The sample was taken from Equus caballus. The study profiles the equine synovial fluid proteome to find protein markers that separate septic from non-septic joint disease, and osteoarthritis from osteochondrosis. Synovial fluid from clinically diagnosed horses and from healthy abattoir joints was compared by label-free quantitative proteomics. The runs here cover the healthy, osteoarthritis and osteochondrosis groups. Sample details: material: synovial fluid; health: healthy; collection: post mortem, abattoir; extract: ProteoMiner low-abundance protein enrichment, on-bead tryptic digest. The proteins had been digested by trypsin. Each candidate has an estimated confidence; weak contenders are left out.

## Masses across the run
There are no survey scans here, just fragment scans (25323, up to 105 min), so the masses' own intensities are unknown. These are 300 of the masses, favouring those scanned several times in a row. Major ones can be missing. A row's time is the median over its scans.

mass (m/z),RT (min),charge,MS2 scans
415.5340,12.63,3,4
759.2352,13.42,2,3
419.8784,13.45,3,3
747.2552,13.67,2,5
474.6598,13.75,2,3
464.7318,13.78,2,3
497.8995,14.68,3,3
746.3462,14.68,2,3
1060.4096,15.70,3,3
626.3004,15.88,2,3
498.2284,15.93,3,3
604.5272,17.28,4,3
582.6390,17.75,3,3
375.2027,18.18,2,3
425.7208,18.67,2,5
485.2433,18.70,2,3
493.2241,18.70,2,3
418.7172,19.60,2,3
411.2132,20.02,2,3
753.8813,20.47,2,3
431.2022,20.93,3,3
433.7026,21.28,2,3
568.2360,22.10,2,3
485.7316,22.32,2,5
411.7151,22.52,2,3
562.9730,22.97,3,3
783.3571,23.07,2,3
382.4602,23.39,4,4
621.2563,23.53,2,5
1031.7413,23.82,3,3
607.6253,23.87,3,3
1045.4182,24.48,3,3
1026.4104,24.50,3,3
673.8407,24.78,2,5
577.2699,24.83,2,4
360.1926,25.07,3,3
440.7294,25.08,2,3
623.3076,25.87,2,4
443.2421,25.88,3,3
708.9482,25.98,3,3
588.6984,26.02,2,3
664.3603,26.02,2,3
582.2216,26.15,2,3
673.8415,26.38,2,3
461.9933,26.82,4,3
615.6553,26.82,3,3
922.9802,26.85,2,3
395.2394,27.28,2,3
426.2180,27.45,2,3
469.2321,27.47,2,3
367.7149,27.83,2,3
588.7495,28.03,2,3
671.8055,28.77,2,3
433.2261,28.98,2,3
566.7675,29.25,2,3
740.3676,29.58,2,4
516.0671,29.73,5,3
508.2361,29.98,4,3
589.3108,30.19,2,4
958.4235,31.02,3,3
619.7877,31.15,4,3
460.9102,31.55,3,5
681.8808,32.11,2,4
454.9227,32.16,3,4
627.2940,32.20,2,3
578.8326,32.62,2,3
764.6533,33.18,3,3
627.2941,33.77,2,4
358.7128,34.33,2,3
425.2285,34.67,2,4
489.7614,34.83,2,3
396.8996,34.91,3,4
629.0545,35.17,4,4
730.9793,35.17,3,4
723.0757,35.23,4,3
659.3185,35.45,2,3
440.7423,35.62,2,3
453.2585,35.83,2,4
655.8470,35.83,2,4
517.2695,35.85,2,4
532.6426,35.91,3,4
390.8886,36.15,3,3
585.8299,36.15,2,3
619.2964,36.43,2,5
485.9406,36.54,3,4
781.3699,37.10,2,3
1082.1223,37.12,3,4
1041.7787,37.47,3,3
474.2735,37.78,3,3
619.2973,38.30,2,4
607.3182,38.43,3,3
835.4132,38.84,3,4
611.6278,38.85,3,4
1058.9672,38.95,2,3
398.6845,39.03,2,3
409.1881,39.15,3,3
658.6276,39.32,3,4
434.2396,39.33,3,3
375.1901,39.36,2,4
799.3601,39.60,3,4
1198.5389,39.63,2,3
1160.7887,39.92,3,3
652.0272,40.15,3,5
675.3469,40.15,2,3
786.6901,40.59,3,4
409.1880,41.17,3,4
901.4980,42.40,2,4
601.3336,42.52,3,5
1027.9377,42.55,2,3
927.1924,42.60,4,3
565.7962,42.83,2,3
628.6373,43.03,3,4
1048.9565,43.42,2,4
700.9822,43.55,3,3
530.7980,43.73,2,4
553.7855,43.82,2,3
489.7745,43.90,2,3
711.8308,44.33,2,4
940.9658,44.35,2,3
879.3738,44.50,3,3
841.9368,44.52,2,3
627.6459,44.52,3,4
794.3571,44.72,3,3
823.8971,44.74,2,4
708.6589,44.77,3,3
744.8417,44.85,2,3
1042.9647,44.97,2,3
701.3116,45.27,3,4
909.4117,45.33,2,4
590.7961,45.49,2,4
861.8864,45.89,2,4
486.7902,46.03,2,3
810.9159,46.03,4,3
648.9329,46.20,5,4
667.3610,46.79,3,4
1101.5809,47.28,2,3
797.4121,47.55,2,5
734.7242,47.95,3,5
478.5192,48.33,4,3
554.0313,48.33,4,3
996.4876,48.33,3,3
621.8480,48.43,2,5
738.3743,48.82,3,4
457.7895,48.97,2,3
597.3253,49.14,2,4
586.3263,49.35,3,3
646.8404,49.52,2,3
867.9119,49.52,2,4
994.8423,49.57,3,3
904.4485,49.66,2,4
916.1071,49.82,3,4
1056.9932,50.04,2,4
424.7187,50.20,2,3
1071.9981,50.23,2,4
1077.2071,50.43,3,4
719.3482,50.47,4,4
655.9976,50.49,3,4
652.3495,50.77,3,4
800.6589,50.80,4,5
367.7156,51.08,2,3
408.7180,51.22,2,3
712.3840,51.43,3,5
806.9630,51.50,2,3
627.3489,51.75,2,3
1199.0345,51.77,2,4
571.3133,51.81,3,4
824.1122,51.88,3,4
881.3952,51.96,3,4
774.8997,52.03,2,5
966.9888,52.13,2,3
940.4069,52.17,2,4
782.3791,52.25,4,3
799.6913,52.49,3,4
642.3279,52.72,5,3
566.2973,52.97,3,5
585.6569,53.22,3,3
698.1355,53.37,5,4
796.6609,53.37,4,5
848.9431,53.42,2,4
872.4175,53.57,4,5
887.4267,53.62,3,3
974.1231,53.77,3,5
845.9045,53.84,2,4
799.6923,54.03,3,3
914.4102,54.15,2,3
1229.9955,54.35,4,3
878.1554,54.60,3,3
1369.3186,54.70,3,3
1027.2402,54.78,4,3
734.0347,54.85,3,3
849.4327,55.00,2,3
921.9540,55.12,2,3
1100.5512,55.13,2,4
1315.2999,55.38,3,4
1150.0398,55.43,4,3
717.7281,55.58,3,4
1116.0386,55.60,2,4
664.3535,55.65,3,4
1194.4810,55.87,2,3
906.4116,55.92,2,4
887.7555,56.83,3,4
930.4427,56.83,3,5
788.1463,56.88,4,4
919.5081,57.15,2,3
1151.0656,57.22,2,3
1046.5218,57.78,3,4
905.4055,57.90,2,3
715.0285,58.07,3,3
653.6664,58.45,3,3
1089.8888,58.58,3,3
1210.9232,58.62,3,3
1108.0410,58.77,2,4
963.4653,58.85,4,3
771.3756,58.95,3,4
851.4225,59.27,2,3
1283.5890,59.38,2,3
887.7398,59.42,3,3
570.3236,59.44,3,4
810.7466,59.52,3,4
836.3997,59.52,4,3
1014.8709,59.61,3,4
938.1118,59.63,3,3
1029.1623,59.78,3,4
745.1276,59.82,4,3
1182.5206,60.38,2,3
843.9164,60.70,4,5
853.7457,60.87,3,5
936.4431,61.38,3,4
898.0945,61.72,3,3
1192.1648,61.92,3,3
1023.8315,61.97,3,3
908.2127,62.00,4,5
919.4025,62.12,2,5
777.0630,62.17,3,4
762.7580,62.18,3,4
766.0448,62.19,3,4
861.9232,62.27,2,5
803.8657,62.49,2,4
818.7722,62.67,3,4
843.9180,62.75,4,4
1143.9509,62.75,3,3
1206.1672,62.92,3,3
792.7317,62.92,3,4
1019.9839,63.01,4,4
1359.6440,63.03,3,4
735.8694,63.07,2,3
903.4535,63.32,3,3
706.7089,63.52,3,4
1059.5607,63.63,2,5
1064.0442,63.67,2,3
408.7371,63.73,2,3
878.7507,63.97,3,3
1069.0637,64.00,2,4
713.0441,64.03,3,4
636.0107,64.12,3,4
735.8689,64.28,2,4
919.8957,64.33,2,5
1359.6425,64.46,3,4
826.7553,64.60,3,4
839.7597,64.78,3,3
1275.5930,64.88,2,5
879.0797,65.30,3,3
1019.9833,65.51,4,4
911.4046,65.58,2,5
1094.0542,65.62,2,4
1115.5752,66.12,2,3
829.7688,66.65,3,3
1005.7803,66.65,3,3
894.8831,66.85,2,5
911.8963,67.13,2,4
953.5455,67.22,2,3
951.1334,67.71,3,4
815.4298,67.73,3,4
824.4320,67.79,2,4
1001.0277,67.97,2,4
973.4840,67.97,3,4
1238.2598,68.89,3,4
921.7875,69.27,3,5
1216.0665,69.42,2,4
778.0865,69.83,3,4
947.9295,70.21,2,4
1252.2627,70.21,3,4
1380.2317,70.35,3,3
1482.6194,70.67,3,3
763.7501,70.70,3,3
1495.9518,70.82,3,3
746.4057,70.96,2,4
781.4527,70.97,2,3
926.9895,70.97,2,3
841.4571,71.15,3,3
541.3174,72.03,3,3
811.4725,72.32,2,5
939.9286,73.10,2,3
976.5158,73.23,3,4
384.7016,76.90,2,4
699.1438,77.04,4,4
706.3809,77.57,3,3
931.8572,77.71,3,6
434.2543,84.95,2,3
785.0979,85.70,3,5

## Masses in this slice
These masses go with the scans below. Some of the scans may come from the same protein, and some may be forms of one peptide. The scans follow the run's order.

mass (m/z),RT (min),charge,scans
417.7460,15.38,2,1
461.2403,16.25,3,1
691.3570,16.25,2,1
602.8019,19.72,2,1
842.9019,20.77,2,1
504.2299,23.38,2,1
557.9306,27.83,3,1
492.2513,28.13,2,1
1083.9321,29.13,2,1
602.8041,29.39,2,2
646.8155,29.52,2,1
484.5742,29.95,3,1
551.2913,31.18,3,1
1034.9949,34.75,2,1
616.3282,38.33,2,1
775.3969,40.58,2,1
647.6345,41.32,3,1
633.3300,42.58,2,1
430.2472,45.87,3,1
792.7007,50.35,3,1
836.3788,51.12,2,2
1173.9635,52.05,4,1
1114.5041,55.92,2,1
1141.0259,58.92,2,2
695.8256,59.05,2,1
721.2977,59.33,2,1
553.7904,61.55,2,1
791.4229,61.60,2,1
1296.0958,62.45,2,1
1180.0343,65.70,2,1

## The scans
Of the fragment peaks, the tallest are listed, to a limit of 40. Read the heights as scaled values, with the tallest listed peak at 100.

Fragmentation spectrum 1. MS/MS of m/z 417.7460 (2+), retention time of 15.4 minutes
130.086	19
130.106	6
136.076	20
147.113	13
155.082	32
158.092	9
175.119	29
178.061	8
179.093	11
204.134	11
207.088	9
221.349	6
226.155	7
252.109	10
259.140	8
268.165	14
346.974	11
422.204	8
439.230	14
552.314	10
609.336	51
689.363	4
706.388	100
Fragment ions: 136.076 = Y immonium, 155.082 = int. PG, 158.092 = y(1)-NH3, 175.119 = y(1), 226.155 = b(2), 259.140 = y(2)-NH3, 268.165 = int. PGI, 422.204 = y(3)-NH3, 439.230 = y(3), 552.314 = y(4), 609.336 = y(5), 689.363 = y(6)-NH3, 706.388 = y(6)
Best match: KPGIYTR
Certainty: 99%
Alternative assignments: none in contention
Source protein: Complement factor D (A0A3Q2LBP6)

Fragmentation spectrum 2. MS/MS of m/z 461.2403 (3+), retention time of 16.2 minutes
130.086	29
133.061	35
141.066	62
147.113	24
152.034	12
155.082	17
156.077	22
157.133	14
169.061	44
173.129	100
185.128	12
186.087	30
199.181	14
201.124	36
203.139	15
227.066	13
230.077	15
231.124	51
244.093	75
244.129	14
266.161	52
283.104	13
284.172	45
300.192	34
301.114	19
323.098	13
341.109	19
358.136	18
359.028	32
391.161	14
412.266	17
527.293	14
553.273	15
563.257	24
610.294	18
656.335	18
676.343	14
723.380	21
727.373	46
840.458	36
Fragment ions: 130.086 = y(1)-NH3, 147.113 = y(1), 169.061 = b(2)-NH3, 186.087 = b(2), 266.161 = y(2)-H2O, 283.104 = b(3)-H2O, 284.172 = y(2), 301.114 = b(3), 358.136 = int. NDQ, 412.266 = y(3), 527.293 = y(4), 656.335 = y(5), 727.373 = y(6), 840.458 = y(7)
Best match: ANDQILAEDKHK
Certainty: 99%
Alternative assignments: none in contention
Source protein: Adenosine kinase (A0A9R1SKR4)

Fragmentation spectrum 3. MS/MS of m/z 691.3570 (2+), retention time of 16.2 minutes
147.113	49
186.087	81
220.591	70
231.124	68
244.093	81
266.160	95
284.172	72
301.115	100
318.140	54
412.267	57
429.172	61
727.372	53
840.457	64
The same neutral mass as scan 2, in a different charge state and at about the same time. Shared peaks include scan 2's b(2), b(3), y(1), y(2), y(3), y(6) and y(7).
Fragment ions: 147.113 = y(1), 186.087 = b(2), 244.093 = int. DQ, 266.160 = y(2)-H2O, 284.172 = y(2), 301.115 = b(3), 412.267 = y(3), 429.172 = b(4), 727.372 = y(6), 840.457 = y(7)
Best match: ANDQILAEDKHK
Certainty: 99%
Alternative assignments: none in contention
Source protein: Adenosine kinase (A0A9R1SKR4)

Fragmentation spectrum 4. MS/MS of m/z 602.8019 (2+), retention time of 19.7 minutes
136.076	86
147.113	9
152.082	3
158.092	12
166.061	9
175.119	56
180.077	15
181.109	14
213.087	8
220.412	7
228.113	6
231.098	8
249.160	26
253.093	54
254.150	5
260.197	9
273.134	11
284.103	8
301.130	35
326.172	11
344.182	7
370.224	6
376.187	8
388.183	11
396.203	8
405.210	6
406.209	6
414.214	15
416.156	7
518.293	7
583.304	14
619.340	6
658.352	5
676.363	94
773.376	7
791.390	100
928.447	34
Fragment ions: 136.076 = Y immonium, 158.092 = y(1)-NH3, 175.119 = y(1), 213.087 = int. TE-H2O, 231.098 = int. TE, 249.160 = a(2), 253.093 = int. HD, 273.134 = int. YH-CO, 301.130 = int. YH, 326.172 = int. ITE-H2O, 344.182 = int. ITE, 388.183 = y(3)-NH3, 396.203 = y(7)^2, 405.210 = y(3), 414.214 = b(3), 416.156 = int. YHD, 518.293 = y(4), 619.340 = y(5), 658.352 = y(6)-H2O, 676.363 = y(6), 773.376 = y(7)-H2O, 791.390 = y(7), 928.447 = y(8)
Best match: IYHDGTITER
Certainty: 99%
Alternative assignments: none in contention
Source protein: Complement factor D (A0A3Q2LBP6)

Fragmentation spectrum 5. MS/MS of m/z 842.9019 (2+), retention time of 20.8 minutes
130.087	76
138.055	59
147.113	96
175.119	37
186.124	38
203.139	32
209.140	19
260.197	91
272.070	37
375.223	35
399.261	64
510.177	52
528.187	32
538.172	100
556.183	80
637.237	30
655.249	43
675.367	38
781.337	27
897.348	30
Fragment ions: 130.087 = y(1)-NH3, 147.113 = y(1), 186.124 = int. GK, 260.197 = y(2), 272.070 = b(2)-H2O, 375.223 = y(3), 528.187 = a(4), 538.172 = b(4)-H2O, 556.183 = b(4), 637.237 = b(5)-H2O, 655.249 = b(5), 675.367 = y(6), 897.348 = b(7)
Best match: EC(cam)EHVQNLGKDDLK
Certainty: 99%
Alternative assignments: none in contention
Source protein: Afamin (AFM, F7B3I5)

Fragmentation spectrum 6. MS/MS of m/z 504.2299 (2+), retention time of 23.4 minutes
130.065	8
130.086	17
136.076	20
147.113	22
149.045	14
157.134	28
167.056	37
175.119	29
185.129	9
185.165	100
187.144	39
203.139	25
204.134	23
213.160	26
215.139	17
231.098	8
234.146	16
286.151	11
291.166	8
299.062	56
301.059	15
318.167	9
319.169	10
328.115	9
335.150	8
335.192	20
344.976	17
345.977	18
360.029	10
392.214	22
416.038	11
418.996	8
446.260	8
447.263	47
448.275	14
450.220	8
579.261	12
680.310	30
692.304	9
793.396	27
Fragment ions: none
Best match: unassigned

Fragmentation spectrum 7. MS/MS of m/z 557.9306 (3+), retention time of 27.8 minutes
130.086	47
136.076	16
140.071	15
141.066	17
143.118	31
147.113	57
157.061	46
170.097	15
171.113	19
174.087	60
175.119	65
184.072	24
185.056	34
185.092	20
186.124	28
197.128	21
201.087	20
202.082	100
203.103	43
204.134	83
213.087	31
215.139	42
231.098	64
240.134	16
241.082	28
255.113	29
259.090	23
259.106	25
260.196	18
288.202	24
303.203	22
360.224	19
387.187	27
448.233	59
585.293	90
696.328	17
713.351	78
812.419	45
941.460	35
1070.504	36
Fragment ions: 143.118 = int. GL-CO, 171.113 = int. GL, 174.087 = a(2), 175.119 = y(1), 184.072 = b(2)-H2O, 185.056 = b(2)-NH3, 197.128 = int. LT-H2O, 202.082 = b(2), 203.103 = int. TE-CO, 213.087 = int. TE-H2O, 215.139 = int. LT, 231.098 = int. TE, 241.082 = int. EE-H2O, 259.090 = int. EE, 259.106 = b(3), 288.202 = y(2), 448.233 = y(3), 585.293 = y(4), 696.328 = y(5)-NH3, 713.351 = y(5), 812.419 = y(6), 941.460 = y(7), 1070.504 = y(8)
Best match: NSGLTEEEVQHC(cam)IR
Certainty: 99%
Alternative assignments: none in contention
Source protein: Complement component C6 (C6, A0A5F5PZ48)

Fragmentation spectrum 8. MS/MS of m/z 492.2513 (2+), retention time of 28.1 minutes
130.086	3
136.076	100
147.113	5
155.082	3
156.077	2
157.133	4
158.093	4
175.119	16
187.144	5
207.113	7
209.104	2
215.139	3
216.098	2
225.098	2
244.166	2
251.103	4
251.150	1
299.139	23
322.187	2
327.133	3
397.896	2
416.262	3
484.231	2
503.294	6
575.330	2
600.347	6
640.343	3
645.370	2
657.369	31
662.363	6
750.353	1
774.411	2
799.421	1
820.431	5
Fragment ions: 136.076 = Y immonium, 155.082 = int. GP, 158.093 = y(1)-NH3, 175.119 = y(1), 216.098 = int. SGA, 299.139 = a(2), 327.133 = b(2), 416.262 = y(4), 503.294 = y(5), 600.347 = y(6), 640.343 = y(7)-NH3, 657.369 = y(7), 820.431 = y(8)
Best match: YYGPSGALR
Certainty: 99%
Alternative assignments: none in contention
Source protein: Transferrin (TF, F6PKE1)

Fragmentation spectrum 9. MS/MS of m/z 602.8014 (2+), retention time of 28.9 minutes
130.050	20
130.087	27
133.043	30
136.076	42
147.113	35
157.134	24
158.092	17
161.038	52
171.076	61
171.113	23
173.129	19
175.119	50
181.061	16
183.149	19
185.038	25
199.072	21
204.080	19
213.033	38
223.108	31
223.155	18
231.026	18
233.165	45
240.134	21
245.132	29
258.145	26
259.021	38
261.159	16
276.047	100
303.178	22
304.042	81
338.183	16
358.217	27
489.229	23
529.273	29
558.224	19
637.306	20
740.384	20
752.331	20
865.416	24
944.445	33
Fragment ions: 158.092 = y(1)-NH3, 175.119 = y(1), 233.165 = a(2), 261.159 = b(2), 303.178 = y(2), 529.273 = y(4), 944.445 = y(8)
Best match: LFGQETPEQR
Certainty: 70%
Alternative assignments: something unlisted [30%]
Source protein: Sorting nexin-4 (SNX4, F6Y397), if the peptide is right

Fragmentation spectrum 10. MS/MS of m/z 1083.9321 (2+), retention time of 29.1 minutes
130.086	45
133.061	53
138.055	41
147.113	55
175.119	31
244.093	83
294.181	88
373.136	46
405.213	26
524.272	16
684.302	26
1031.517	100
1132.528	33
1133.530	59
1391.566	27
Fragment ions: 130.086 = y(1)-NH3, 147.113 = y(1), 244.093 = b(2), 294.181 = y(2), 373.136 = b(3), 405.213 = y(3)-H2O, 524.272 = y(4), 684.302 = y(5), 1391.566 = y(11)
Best match: DQEC(cam)DKFNQC(cam)GTC(cam)TEFK
Certainty: 90%
Alternative assignments: none in contention
Source protein: Cathepsin Z (CTSZ, A0A3Q2GZB6)

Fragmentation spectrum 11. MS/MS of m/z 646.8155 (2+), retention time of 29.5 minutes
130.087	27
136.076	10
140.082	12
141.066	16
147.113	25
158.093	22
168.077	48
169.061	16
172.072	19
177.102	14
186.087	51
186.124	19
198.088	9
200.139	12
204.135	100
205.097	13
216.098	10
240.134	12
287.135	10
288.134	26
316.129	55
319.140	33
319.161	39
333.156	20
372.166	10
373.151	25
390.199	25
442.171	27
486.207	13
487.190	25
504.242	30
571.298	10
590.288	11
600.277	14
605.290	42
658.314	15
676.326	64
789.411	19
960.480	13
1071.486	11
Fragment ions: 130.087 = y(1)-NH3, 147.113 = y(1), 158.093 = a(2), 168.077 = b(2)-H2O, 169.061 = b(2)-NH3, 172.072 = int. GN, 177.102 = int. GF-CO, 186.087 = b(2), 186.124 = y(2)-H2O, 198.088 = int. TN-H2O, 204.135 = y(2), 205.097 = int. GF, 216.098 = int. TN, 287.135 = int. ATN, 316.129 = b(3)-NH3, 319.140 = int. FGN, 319.161 = y(3), 333.156 = b(3), 372.166 = b(4)-H2O, 373.151 = b(4)-NH3, 390.199 = y(4), 486.207 = b(5)-H2O, 487.190 = b(5)-NH3, 504.242 = y(5), 600.277 = b(6)-NH3, 605.290 = y(6), 658.314 = y(7)-H2O, 676.326 = y(7), 789.411 = y(8), 960.480 = y(10), 1071.486 = b(11)-H2O
Best match: QGFGNIATNADGK
Certainty: 99%
Alternative assignments: none in contention
Source protein: Fibrinogen beta chain (FGB, F6PH38)

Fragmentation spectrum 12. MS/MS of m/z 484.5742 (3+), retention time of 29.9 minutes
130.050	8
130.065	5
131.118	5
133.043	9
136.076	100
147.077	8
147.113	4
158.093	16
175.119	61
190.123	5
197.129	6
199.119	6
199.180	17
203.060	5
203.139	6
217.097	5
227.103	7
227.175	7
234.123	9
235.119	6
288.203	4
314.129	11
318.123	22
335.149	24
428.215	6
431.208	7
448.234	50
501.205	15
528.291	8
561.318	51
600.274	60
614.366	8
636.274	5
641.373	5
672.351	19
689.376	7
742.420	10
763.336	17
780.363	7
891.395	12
Fragment ions: 133.043 = C(cam) immonium, 136.076 = Y immonium, 158.093 = y(1)-NH3, 175.119 = y(1), 199.180 = int. LL-CO, 227.175 = int. LL, 234.123 = b(4)-H2O^2, 318.123 = y(2)-NH3, 335.149 = y(2), 431.208 = y(3)-NH3, 448.234 = y(3), 501.205 = int. NRDD, 561.318 = y(4), 600.274 = b(5), 672.351 = y(5)-NH3, 689.376 = y(5), 763.336 = b(6), 891.395 = b(7)
Best match: VNRDDYQLLC(cam)R
Certainty: 99%
Alternative assignments: none in contention
Source protein: Transferrin (TF, F6PKE1)

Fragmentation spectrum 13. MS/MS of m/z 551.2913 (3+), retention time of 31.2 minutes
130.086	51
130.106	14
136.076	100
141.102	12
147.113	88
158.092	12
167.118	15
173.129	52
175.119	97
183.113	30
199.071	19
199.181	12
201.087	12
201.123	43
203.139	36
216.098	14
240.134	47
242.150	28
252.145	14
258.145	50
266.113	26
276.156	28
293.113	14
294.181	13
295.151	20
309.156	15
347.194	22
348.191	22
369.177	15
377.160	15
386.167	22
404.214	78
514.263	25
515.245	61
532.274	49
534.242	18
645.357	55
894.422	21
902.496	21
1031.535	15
Fragment ions: 130.086 = y(1)-NH3, 136.076 = Y immonium, 147.113 = y(1), 173.129 = a(2), 183.113 = b(2)-H2O, 201.087 = int. AE, 201.123 = b(2), 242.150 = int. LQ, 258.145 = y(2)-H2O, 276.156 = y(2), 293.113 = int. YE, 347.194 = y(3), 386.167 = int. QGAE, 404.214 = y(4), 514.263 = y(5)-H2O, 515.245 = y(5)-NH3, 532.274 = y(5), 645.357 = y(6), 894.422 = b(8), 902.496 = y(9), 1031.535 = y(10)
Best match: LSEKYEGSLLQGAEK
Certainty: 99%
Alternative assignments: none in contention
Source protein: Complement component C6 (C6, A0A5F5PZ48)

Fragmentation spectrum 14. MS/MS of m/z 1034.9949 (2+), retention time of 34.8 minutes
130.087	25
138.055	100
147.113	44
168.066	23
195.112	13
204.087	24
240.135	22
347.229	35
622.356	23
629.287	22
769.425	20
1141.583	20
Fragment ions: 130.087 = y(1)-NH3, 147.113 = y(1), 240.135 = b(2)-H2O, 347.229 = y(3), 622.356 = y(5), 629.287 = b(5), 769.425 = y(6), 1141.583 = y(9)
Best match: KEQQDSPDEKDFFQSLK
Certainty: 90%
Alternative assignments: none in contention
Source protein: Serpin family F member 2 (SERPINF2, A0A9L0TER8)

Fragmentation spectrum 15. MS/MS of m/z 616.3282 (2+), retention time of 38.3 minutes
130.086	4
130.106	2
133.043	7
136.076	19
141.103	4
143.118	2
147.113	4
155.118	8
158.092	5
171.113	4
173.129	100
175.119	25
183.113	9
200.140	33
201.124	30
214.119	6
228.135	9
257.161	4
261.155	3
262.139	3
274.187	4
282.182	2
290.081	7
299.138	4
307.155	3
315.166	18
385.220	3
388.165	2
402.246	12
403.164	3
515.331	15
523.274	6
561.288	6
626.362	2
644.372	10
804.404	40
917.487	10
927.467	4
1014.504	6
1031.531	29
Fragment ions: 133.043 = C(cam) immonium, 143.118 = int. IG-CO, 158.092 = y(1)-NH3, 171.113 = int. IG, 173.129 = a(2), 175.119 = y(1), 183.113 = b(2)-H2O, 200.140 = int. NI-CO, 201.124 = b(2), 214.119 = int. VN, 228.135 = int. NI, 257.161 = y(2)-NH3, 274.187 = y(2), 290.081 = int. C(cam)E, 315.166 = b(3), 385.220 = y(4)-NH3, 388.165 = int. NIC(cam), 402.246 = y(4), 403.164 = int. IC(cam)E, 515.331 = y(5), 626.362 = y(6)-H2O, 644.372 = y(6), 804.404 = y(7), 917.487 = y(8), 1014.504 = y(9)-NH3, 1031.531 = y(9)
Best match: TVNIC(cam)EIGAVR
Certainty: 99%
Alternative assignments: none in contention
Source protein: Complement component C6 (C6, A0A5F5PZ48)

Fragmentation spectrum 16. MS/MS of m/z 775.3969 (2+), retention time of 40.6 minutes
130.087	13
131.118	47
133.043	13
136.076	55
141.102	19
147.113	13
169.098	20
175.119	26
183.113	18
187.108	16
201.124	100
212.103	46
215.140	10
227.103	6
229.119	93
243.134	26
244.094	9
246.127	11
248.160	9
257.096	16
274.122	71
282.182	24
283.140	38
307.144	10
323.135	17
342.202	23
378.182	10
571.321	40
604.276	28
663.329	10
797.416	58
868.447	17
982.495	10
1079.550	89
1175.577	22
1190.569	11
Fragment ions: 141.102 = int. AP-CO, 169.098 = int. AP, 175.119 = y(1), 201.124 = a(2), 212.103 = int. PN, 215.140 = int. LE-CO, 227.103 = int. EP, 229.119 = b(2), 243.134 = int. LE, 283.140 = int. PNA, 342.202 = b(3), 571.321 = y(5), 797.416 = y(7), 868.447 = y(8), 982.495 = y(9), 1079.550 = y(10)
Best match: DILEPNAPEPAVER
Certainty: 99%
Alternative assignments: none in contention
Source protein: Tigger transposable element derived 5 (TIGD5, A0A9L0TCD0)

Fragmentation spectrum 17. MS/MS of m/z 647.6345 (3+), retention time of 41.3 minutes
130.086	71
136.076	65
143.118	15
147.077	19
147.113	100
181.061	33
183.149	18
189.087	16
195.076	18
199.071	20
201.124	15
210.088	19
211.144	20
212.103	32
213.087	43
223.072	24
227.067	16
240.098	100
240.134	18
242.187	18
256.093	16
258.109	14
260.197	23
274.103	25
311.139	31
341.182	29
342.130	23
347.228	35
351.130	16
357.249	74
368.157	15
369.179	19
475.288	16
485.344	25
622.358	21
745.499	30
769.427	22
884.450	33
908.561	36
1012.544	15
Relative to scan 14, this peptide measures about 128.09 Da lighter. The peaks in common include that scan's y(1), y(3), y(5) and y(6).
Fragment ions: 130.086 = y(1)-NH3, 147.113 = y(1), 240.098 = b(2)-H2O, 242.187 = y(2)-H2O, 258.109 = b(2), 260.197 = y(2), 342.130 = int. PDE, 347.228 = y(3), 368.157 = b(3)-H2O, 475.288 = y(4), 622.358 = y(5), 769.427 = y(6), 884.450 = y(7), 1012.544 = y(8)
Best match: EQQDSPDEKDFFQSLK
Certainty: 99%
Alternative assignments: none in contention
Source protein: Serpin family F member 2 (SERPINF2, A0A9L0TER8)
Probably mixed in: ESGLYFIKPLK (2+, m/z 647.88): 274.103 = b(3), 357.249 = y(3), 485.344 = y(4), 745.499 = y(6), 908.561 = y(7)

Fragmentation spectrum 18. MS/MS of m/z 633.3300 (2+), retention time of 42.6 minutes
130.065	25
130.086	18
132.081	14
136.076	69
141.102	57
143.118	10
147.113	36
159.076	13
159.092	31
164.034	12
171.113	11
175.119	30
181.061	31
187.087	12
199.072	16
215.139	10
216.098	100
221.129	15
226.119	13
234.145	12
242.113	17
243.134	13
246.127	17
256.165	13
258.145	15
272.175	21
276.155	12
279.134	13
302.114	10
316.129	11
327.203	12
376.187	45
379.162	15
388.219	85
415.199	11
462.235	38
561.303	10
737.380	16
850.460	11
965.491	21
Fragment ions: 130.086 = y(1)-NH3, 136.076 = Y immonium, 147.113 = y(1), 159.092 = W immonium, 199.072 = b(2)-NH3, 216.098 = b(2), 256.165 = int. AAL, 258.145 = y(2)-H2O, 276.155 = y(2), 327.203 = int. AAAL, 379.162 = b(3), 415.199 = int. VWE, 462.235 = y(3), 561.303 = y(4)
Best match: SQYAAALVWEK
Certainty: 99%
Alternative assignments: none in contention
Source protein: Complement component C6 (C6, A0A5F5PZ48)

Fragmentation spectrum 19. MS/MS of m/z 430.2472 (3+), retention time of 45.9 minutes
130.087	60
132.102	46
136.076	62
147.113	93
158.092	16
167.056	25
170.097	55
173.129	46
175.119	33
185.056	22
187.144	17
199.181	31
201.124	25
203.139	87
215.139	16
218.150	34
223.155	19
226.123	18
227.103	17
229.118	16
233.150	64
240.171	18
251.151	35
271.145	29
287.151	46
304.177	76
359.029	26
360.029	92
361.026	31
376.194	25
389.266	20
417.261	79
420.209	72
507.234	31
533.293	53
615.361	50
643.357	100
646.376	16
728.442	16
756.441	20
Fragment ions: 130.087 = y(1)-NH3, 147.113 = y(1), 201.124 = y(2)-NH3, 218.150 = y(2), 227.103 = int. PE, 229.118 = int. LD, 287.151 = b(2)-NH3, 304.177 = b(2), 389.266 = a(3), 417.261 = b(3), 420.209 = y(4), 533.293 = y(5), 615.361 = a(5), 643.357 = b(5), 646.376 = y(6), 728.442 = a(6), 756.441 = b(6)
Best match: FRLPELLDSAK
Certainty: 99%
Alternative assignments: none in contention
Source protein: N-acylglucosamine 2-epimerase (RENBP, F7B0V7)

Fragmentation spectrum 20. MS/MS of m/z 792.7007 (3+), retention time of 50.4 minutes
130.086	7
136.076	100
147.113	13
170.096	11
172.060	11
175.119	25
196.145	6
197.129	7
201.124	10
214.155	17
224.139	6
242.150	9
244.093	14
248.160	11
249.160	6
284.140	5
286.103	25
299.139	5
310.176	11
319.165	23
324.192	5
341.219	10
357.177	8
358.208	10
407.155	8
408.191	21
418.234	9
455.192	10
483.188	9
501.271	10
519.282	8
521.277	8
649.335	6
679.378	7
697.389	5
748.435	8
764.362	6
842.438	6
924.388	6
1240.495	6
Fragment ions: 130.086 = y(1)-NH3, 136.076 = Y immonium, 147.113 = y(1), 214.155 = a(2), 224.139 = b(2)-H2O, 242.150 = b(2), 244.093 = int. DQ, 248.160 = y(2), 324.192 = b(3)-NH3, 341.219 = b(3), 357.177 = int. IDQ, 407.155 = int. DQY, 408.191 = y(3), 455.192 = int. QYY, 521.277 = y(4), 649.335 = y(5), 679.378 = b(6)-H2O, 697.389 = b(6), 764.362 = y(6), 842.438 = b(7)-H2O, 924.388 = y(7), 1240.495 = y(10)
Best match: QIVIDQYYLDNSC(cam)DQLC(cam)TK
Certainty: 99%
Alternative assignments: none in contention
Source protein: Complement component C6 (C6, A0A5F5PZ48)

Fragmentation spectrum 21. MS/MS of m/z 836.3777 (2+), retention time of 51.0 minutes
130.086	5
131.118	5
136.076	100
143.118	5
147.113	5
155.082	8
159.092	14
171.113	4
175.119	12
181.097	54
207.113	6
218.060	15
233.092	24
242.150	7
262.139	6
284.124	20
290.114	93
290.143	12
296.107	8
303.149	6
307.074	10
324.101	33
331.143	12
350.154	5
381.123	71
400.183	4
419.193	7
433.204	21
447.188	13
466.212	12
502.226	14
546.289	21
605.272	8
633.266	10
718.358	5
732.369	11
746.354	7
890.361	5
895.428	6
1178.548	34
Fragment ions: 130.086 = y(1)-NH3, 136.076 = Y immonium, 143.118 = int. GL-CO, 147.113 = y(1), 155.082 = int. PG, 159.092 = W immonium, 171.113 = int. GL, 218.060 = int. C(cam)G, 262.139 = y(2), 284.124 = int. PGE, 296.107 = a(2), 324.101 = b(2), 331.143 = int. C(cam)GL, 381.123 = b(3), 400.183 = int. LGND, 433.204 = y(4), 447.188 = int. PGEY, 546.289 = y(5), 633.266 = int. PGEYW, 732.369 = y(6), 746.354 = int. PGEYWL, 895.428 = y(7), 1178.548 = y(10)
Best match: YC(cam)GLPGEYWLGNDK
Certainty: 99%
Alternative assignments: none in contention
Source protein: Fibrinogen beta chain (FGB, F6PH38)

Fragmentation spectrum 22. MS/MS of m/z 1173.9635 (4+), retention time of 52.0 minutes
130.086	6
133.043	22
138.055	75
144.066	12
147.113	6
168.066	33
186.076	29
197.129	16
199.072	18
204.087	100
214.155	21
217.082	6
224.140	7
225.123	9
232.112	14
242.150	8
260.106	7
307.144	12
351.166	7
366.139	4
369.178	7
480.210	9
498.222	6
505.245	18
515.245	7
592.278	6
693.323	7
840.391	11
Fragment ions: 130.086 = y(1)-NH3, 133.043 = C(cam) immonium, 147.113 = y(1), 214.155 = a(2), 224.140 = b(2)-H2O, 225.123 = b(2)-NH3, 242.150 = b(2), 307.144 = y(2), 369.178 = b(4)-NH3, 498.222 = b(5)-NH3, 505.245 = y(4), 515.245 = b(5), 592.278 = y(5), 693.323 = y(6), 840.391 = y(7)
Best match: QLGSEC(cam)VC(cam)MSPEEDC(cam)SHYSEDLC(cam)VFDTDSDHYFTSPTC(cam)K
Certainty: 60%
Alternative assignments: something unlisted [40%]
Source protein: Complement component C6 (C6, A0A5F5PZ48), if the peptide is right

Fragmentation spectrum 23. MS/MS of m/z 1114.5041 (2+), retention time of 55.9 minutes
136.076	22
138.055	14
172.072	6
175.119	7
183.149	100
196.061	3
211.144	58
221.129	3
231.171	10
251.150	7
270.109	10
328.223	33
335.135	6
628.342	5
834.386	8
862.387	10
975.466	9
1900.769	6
Fragment ions: 136.076 = Y immonium, 172.072 = b(2), 231.171 = y(2), 270.109 = int. GDP, 328.223 = y(3), 335.135 = b(3), 834.386 = a(7), 862.387 = b(7), 975.466 = b(8), 1900.769 = b(16)
Best match: GNYYNLHIEESC(cam)TFGDPIV
Certainty: 90%
Alternative assignments: none in contention
Source protein: Cathepsin Z (CTSZ, A0A3Q2GZB6)

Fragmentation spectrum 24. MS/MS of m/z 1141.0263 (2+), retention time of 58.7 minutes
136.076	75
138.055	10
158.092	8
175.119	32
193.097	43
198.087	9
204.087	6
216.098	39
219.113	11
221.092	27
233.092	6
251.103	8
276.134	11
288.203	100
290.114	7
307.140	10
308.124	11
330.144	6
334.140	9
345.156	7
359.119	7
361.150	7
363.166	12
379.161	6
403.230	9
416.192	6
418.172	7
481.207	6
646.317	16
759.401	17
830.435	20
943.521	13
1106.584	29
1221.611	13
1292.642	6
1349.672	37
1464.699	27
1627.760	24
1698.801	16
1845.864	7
Fragment ions: 136.076 = Y immonium, 158.092 = y(1)-NH3, 175.119 = y(1), 193.097 = a(2), 198.087 = int. SQ-H2O, 216.098 = int. SQ, 219.113 = int. FA, 221.092 = b(2), 233.092 = int. YS-H2O, 251.103 = int. YS, 276.134 = int. QF, 288.203 = y(2), 290.114 = b(3)-H2O, 308.124 = b(3), 345.156 = int. SQF-H2O, 359.119 = int. NED, 361.150 = int. YSQ-H2O, 363.166 = int. SQF, 379.161 = int. YSQ, 403.230 = y(3), 418.172 = b(4)-H2O, 646.317 = y(5), 759.401 = y(6), 830.435 = y(7), 943.521 = y(8), 1106.584 = y(9), 1221.611 = y(10), 1292.642 = y(11), 1349.672 = y(12), 1464.699 = y(13), 1627.760 = y(14), 1698.801 = y(15), 1845.864 = y(16)
Best match: GYSQFAYDGADYIALNEDLR
Certainty: 99%
Alternative assignments: none in contention
Source protein: a variant or close relative of Ig-like domain-containing protein (A0A3Q2HJE2)

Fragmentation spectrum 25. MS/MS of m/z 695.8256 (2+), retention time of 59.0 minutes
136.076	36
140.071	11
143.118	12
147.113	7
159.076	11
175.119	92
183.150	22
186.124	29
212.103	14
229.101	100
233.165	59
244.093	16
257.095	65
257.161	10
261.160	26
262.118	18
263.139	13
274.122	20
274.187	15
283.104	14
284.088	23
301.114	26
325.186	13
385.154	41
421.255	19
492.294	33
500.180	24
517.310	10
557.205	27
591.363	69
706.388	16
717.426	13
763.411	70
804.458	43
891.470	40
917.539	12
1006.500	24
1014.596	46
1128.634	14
Fragment ions: 175.119 = y(1), 229.101 = a(2), 244.093 = int. QD, 257.095 = b(2), 257.161 = y(2)-NH3, 274.187 = y(2), 301.114 = int. QDG, 385.154 = b(3), 421.255 = y(3), 492.294 = y(4), 500.180 = b(4), 557.205 = b(5), 591.363 = y(5), 706.388 = y(6), 763.411 = y(7), 891.470 = y(9), 1006.500 = y(10)
Best match: C(pyrocam)LQDGAGDVAFVR
Certainty: 75%
Alternative assignments: something unlisted [25%]
Source protein: Transferrin (TF, F6PKE1), if the peptide is right

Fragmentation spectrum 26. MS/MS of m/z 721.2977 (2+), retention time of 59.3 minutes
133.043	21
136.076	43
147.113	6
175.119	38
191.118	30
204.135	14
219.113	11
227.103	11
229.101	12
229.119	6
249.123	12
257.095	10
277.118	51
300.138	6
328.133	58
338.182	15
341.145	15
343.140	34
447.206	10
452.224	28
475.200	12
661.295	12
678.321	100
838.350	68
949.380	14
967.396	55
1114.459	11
Fragment ions: 133.043 = C(cam) immonium, 136.076 = Y immonium, 175.119 = y(1), 191.118 = int. AF-CO, 219.113 = int. AF, 227.103 = int. PE, 229.101 = a(2), 249.123 = int. FE-CO, 257.095 = b(2), 277.118 = int. FE, 300.138 = a(3), 328.133 = b(3), 338.182 = y(2), 341.145 = int. PEN, 447.206 = a(4), 452.224 = y(3), 475.200 = b(4), 661.295 = y(5)-NH3, 678.321 = y(5), 838.350 = y(6), 949.380 = y(7)-H2O, 967.396 = y(7), 1114.459 = y(8)
Best match: C(pyrocam)LAFEC(cam)PENYR
Certainty: 75%
Alternative assignments: something unlisted [25%]
Source protein: Fibulin-1 (FBLN1, A0A3Q2GXX5), if the peptide is right

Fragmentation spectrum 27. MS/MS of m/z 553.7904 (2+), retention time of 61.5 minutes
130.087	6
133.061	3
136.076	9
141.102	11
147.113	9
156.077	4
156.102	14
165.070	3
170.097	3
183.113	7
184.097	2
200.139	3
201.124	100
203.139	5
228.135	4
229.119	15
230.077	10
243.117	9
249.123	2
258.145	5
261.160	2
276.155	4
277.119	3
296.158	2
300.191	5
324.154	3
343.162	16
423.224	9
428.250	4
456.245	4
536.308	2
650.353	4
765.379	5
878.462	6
Fragment ions: 130.087 = y(1)-NH3, 147.113 = y(1), 200.139 = int. NL-CO, 201.124 = a(2), 228.135 = int. NL, 229.119 = b(2), 230.077 = int. DN, 249.123 = int. FE-CO, 258.145 = y(2)-H2O, 261.160 = int. LF, 276.155 = y(2), 277.119 = int. FE, 343.162 = int. LDN, 423.224 = y(3), 456.245 = int. ILDN, 536.308 = y(4), 650.353 = y(5), 765.379 = y(6), 878.462 = y(7)
Best match: DILDNLFEK
Certainty: 99%
Alternative assignments: none in contention
Source protein: Amyloid beta A4 precursor protein-binding family B member 1-interacting protein (APBB1IP, F6WE40)

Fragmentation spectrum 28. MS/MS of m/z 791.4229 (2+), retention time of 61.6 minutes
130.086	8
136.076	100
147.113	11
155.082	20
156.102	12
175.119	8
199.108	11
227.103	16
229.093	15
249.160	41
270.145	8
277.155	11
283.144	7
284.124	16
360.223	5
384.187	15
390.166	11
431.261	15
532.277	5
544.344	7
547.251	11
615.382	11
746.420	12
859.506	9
Fragment ions: 130.086 = y(1)-NH3, 136.076 = Y immonium, 147.113 = y(1), 155.082 = int. GP, 199.108 = int. PE-CO, 227.103 = int. PE, 249.160 = a(2), 277.155 = b(2), 284.124 = int. GPE, 360.223 = y(3), 390.166 = int. PEY, 431.261 = y(4), 544.344 = y(5), 615.382 = y(6), 746.420 = y(7), 859.506 = y(8)
Best match: YLGPEYLMAIANVK
Certainty: 99%
Alternative assignments: none in contention
Source protein: Transferrin (TF, F6PKE1)

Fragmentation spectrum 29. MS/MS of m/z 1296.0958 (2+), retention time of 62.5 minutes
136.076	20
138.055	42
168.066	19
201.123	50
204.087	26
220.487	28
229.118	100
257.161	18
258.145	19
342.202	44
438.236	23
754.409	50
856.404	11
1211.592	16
Fragment ions: 136.076 = Y immonium, 201.123 = a(2), 229.118 = b(2), 257.161 = y(2)-H2O, 258.145 = y(2)-NH3, 342.202 = b(3), 438.236 = y(3), 856.404 = y(7), 1211.592 = y(10)
Best match: DLLFSDDTEC(cam)LANLQDTTTYQK
Certainty: 60%
Alternative assignments: something unlisted [40%]
Source protein: Transferrin (TF, F6PKE1), if the peptide is right

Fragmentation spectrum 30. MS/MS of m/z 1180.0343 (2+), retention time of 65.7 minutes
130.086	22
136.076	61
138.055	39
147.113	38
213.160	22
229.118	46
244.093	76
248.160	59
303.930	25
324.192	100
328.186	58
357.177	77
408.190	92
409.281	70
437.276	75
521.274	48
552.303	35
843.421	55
Compared with scan 20, this peptide measures about 17.03 Da lighter. The peaks in common include scan 20's y(1), y(2), y(3) and y(4). Shifted by that mass: that scan's b(3) to 324.192.
Fragment ions: 130.086 = y(1)-NH3, 136.076 = Y immonium, 147.113 = y(1), 213.160 = int. IV, 229.118 = int. ID, 244.093 = int. DQ, 248.160 = y(2), 324.192 = b(3), 328.186 = int. VID, 357.177 = int. IDQ, 408.190 = y(3), 409.281 = a(4), 437.276 = b(4), 521.274 = y(4), 552.303 = b(5), 843.421 = b(7)
Best match: (pyro)-QIVIDQYYLDNSC(cam)DQLC(cam)TK
Certainty: 90%
Alternative assignments: none in contention
Source protein: Complement component C6 (C6, A0A5F5PZ48)

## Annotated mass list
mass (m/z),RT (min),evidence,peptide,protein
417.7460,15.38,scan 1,KPGIYTR,Complement factor D (A0A3Q2LBP6)
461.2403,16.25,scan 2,ANDQILAEDKHK,Adenosine kinase (A0A9R1SKR4)
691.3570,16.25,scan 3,ANDQILAEDKHK,Adenosine kinase (A0A9R1SKR4)
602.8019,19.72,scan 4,IYHDGTITER,Complement factor D (A0A3Q2LBP6)
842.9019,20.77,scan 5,EC(cam)EHVQNLGKDDLK,AFM
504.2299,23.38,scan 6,unassigned,-
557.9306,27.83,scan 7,NSGLTEEEVQHC(cam)IR,Complement component C6 (A0A5F5PZ48)
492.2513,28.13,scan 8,YYGPSGALR,Transferrin (F6PKE1)
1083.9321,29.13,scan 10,DQEC(cam)DKFNQC(cam)GTC(cam)TEFK,CTSZ
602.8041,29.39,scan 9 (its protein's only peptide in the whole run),LFGQETPEQR (uncertain),"SNX4, if the peptide is right (rests on one peptide)"
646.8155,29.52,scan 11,QGFGNIATNADGK,FGB
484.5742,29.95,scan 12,VNRDDYQLLC(cam)R,Transferrin (F6PKE1)
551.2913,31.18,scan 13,LSEKYEGSLLQGAEK,Complement component C6 (A0A5F5PZ48)
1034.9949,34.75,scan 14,KEQQDSPDEKDFFQSLK,SERPINF2
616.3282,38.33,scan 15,TVNIC(cam)EIGAVR,Complement component C6 (A0A5F5PZ48)
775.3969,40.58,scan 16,DILEPNAPEPAVER,TIGD5
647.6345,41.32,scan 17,EQQDSPDEKDFFQSLK,SERPINF2
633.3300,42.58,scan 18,SQYAAALVWEK,Complement component C6 (A0A5F5PZ48)
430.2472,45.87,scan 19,FRLPELLDSAK,RENBP
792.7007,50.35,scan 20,QIVIDQYYLDNSC(cam)DQLC(cam)TK,Complement component C6 (A0A5F5PZ48)
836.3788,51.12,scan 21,YC(cam)GLPGEYWLGNDK,FGB
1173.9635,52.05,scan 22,QLGSEC(cam)VC(cam)MSPEEDC(cam)SHYSEDLC(cam)VFDTDSDHYFTSPTC(cam)K (uncertain),"Complement component C6 (A0A5F5PZ48), if the peptide is right"
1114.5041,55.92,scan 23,GNYYNLHIEESC(cam)TFGDPIV,CTSZ
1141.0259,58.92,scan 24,GYSQFAYDGADYIALNEDLR,a variant or close relative of Ig-like domain-containing protein (A0A3Q2HJE2)
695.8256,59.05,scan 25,C(pyrocam)LQDGAGDVAFVR (uncertain),"Transferrin (F6PKE1), if the peptide is right"
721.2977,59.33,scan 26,C(pyrocam)LAFEC(cam)PENYR (uncertain),"FBLN1, if the peptide is right"
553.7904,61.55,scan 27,DILDNLFEK,APBB1IP
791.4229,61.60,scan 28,YLGPEYLMAIANVK,Transferrin (F6PKE1)
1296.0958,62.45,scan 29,DLLFSDDTEC(cam)LANLQDTTTYQK (uncertain),"Transferrin (F6PKE1), if the peptide is right"
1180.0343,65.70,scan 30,(pyro)-QIVIDQYYLDNSC(cam)DQLC(cam)TK,Complement component C6 (A0A5F5PZ48)

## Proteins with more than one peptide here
- Scans 1 and 4: 2 peptides of Complement factor D (A0A3Q2LBP6). These scans cover residues 343-352 and 395-401 of its 419 residues.
- Scans 7, 13, 15, 18, 20 and 30: 5 peptides of Complement component C6 (C6, A0A5F5PZ48). These scans cover residues 69-87, 408-421, 445-459, 469-479 and 928-938 of its 954 residues. Scan 22 may belong here too.
- Scans 8, 12 and 28: 3 peptides of Transferrin (TF, F6PKE1). These scans cover residues 193-203, 492-500 and 627-640 of its 656 residues. Scans 25 and 29 may belong here too.
- Scans 10 and 23: 2 peptides of Cathepsin Z (CTSZ, A0A3Q2GZB6). These scans cover residues 160-176 and 284-302 of its 302 residues.
- Scans 11 and 21: 2 peptides of Fibrinogen beta chain (FGB, F6PH38). These scans cover residues 305-317 and 319-332 of its 495 residues.
- Scans 14 and 17: 2 peptides of Serpin family F member 2 (SERPINF2, A0A9L0TER8). These scans cover residues 509-525 of its 555 residues.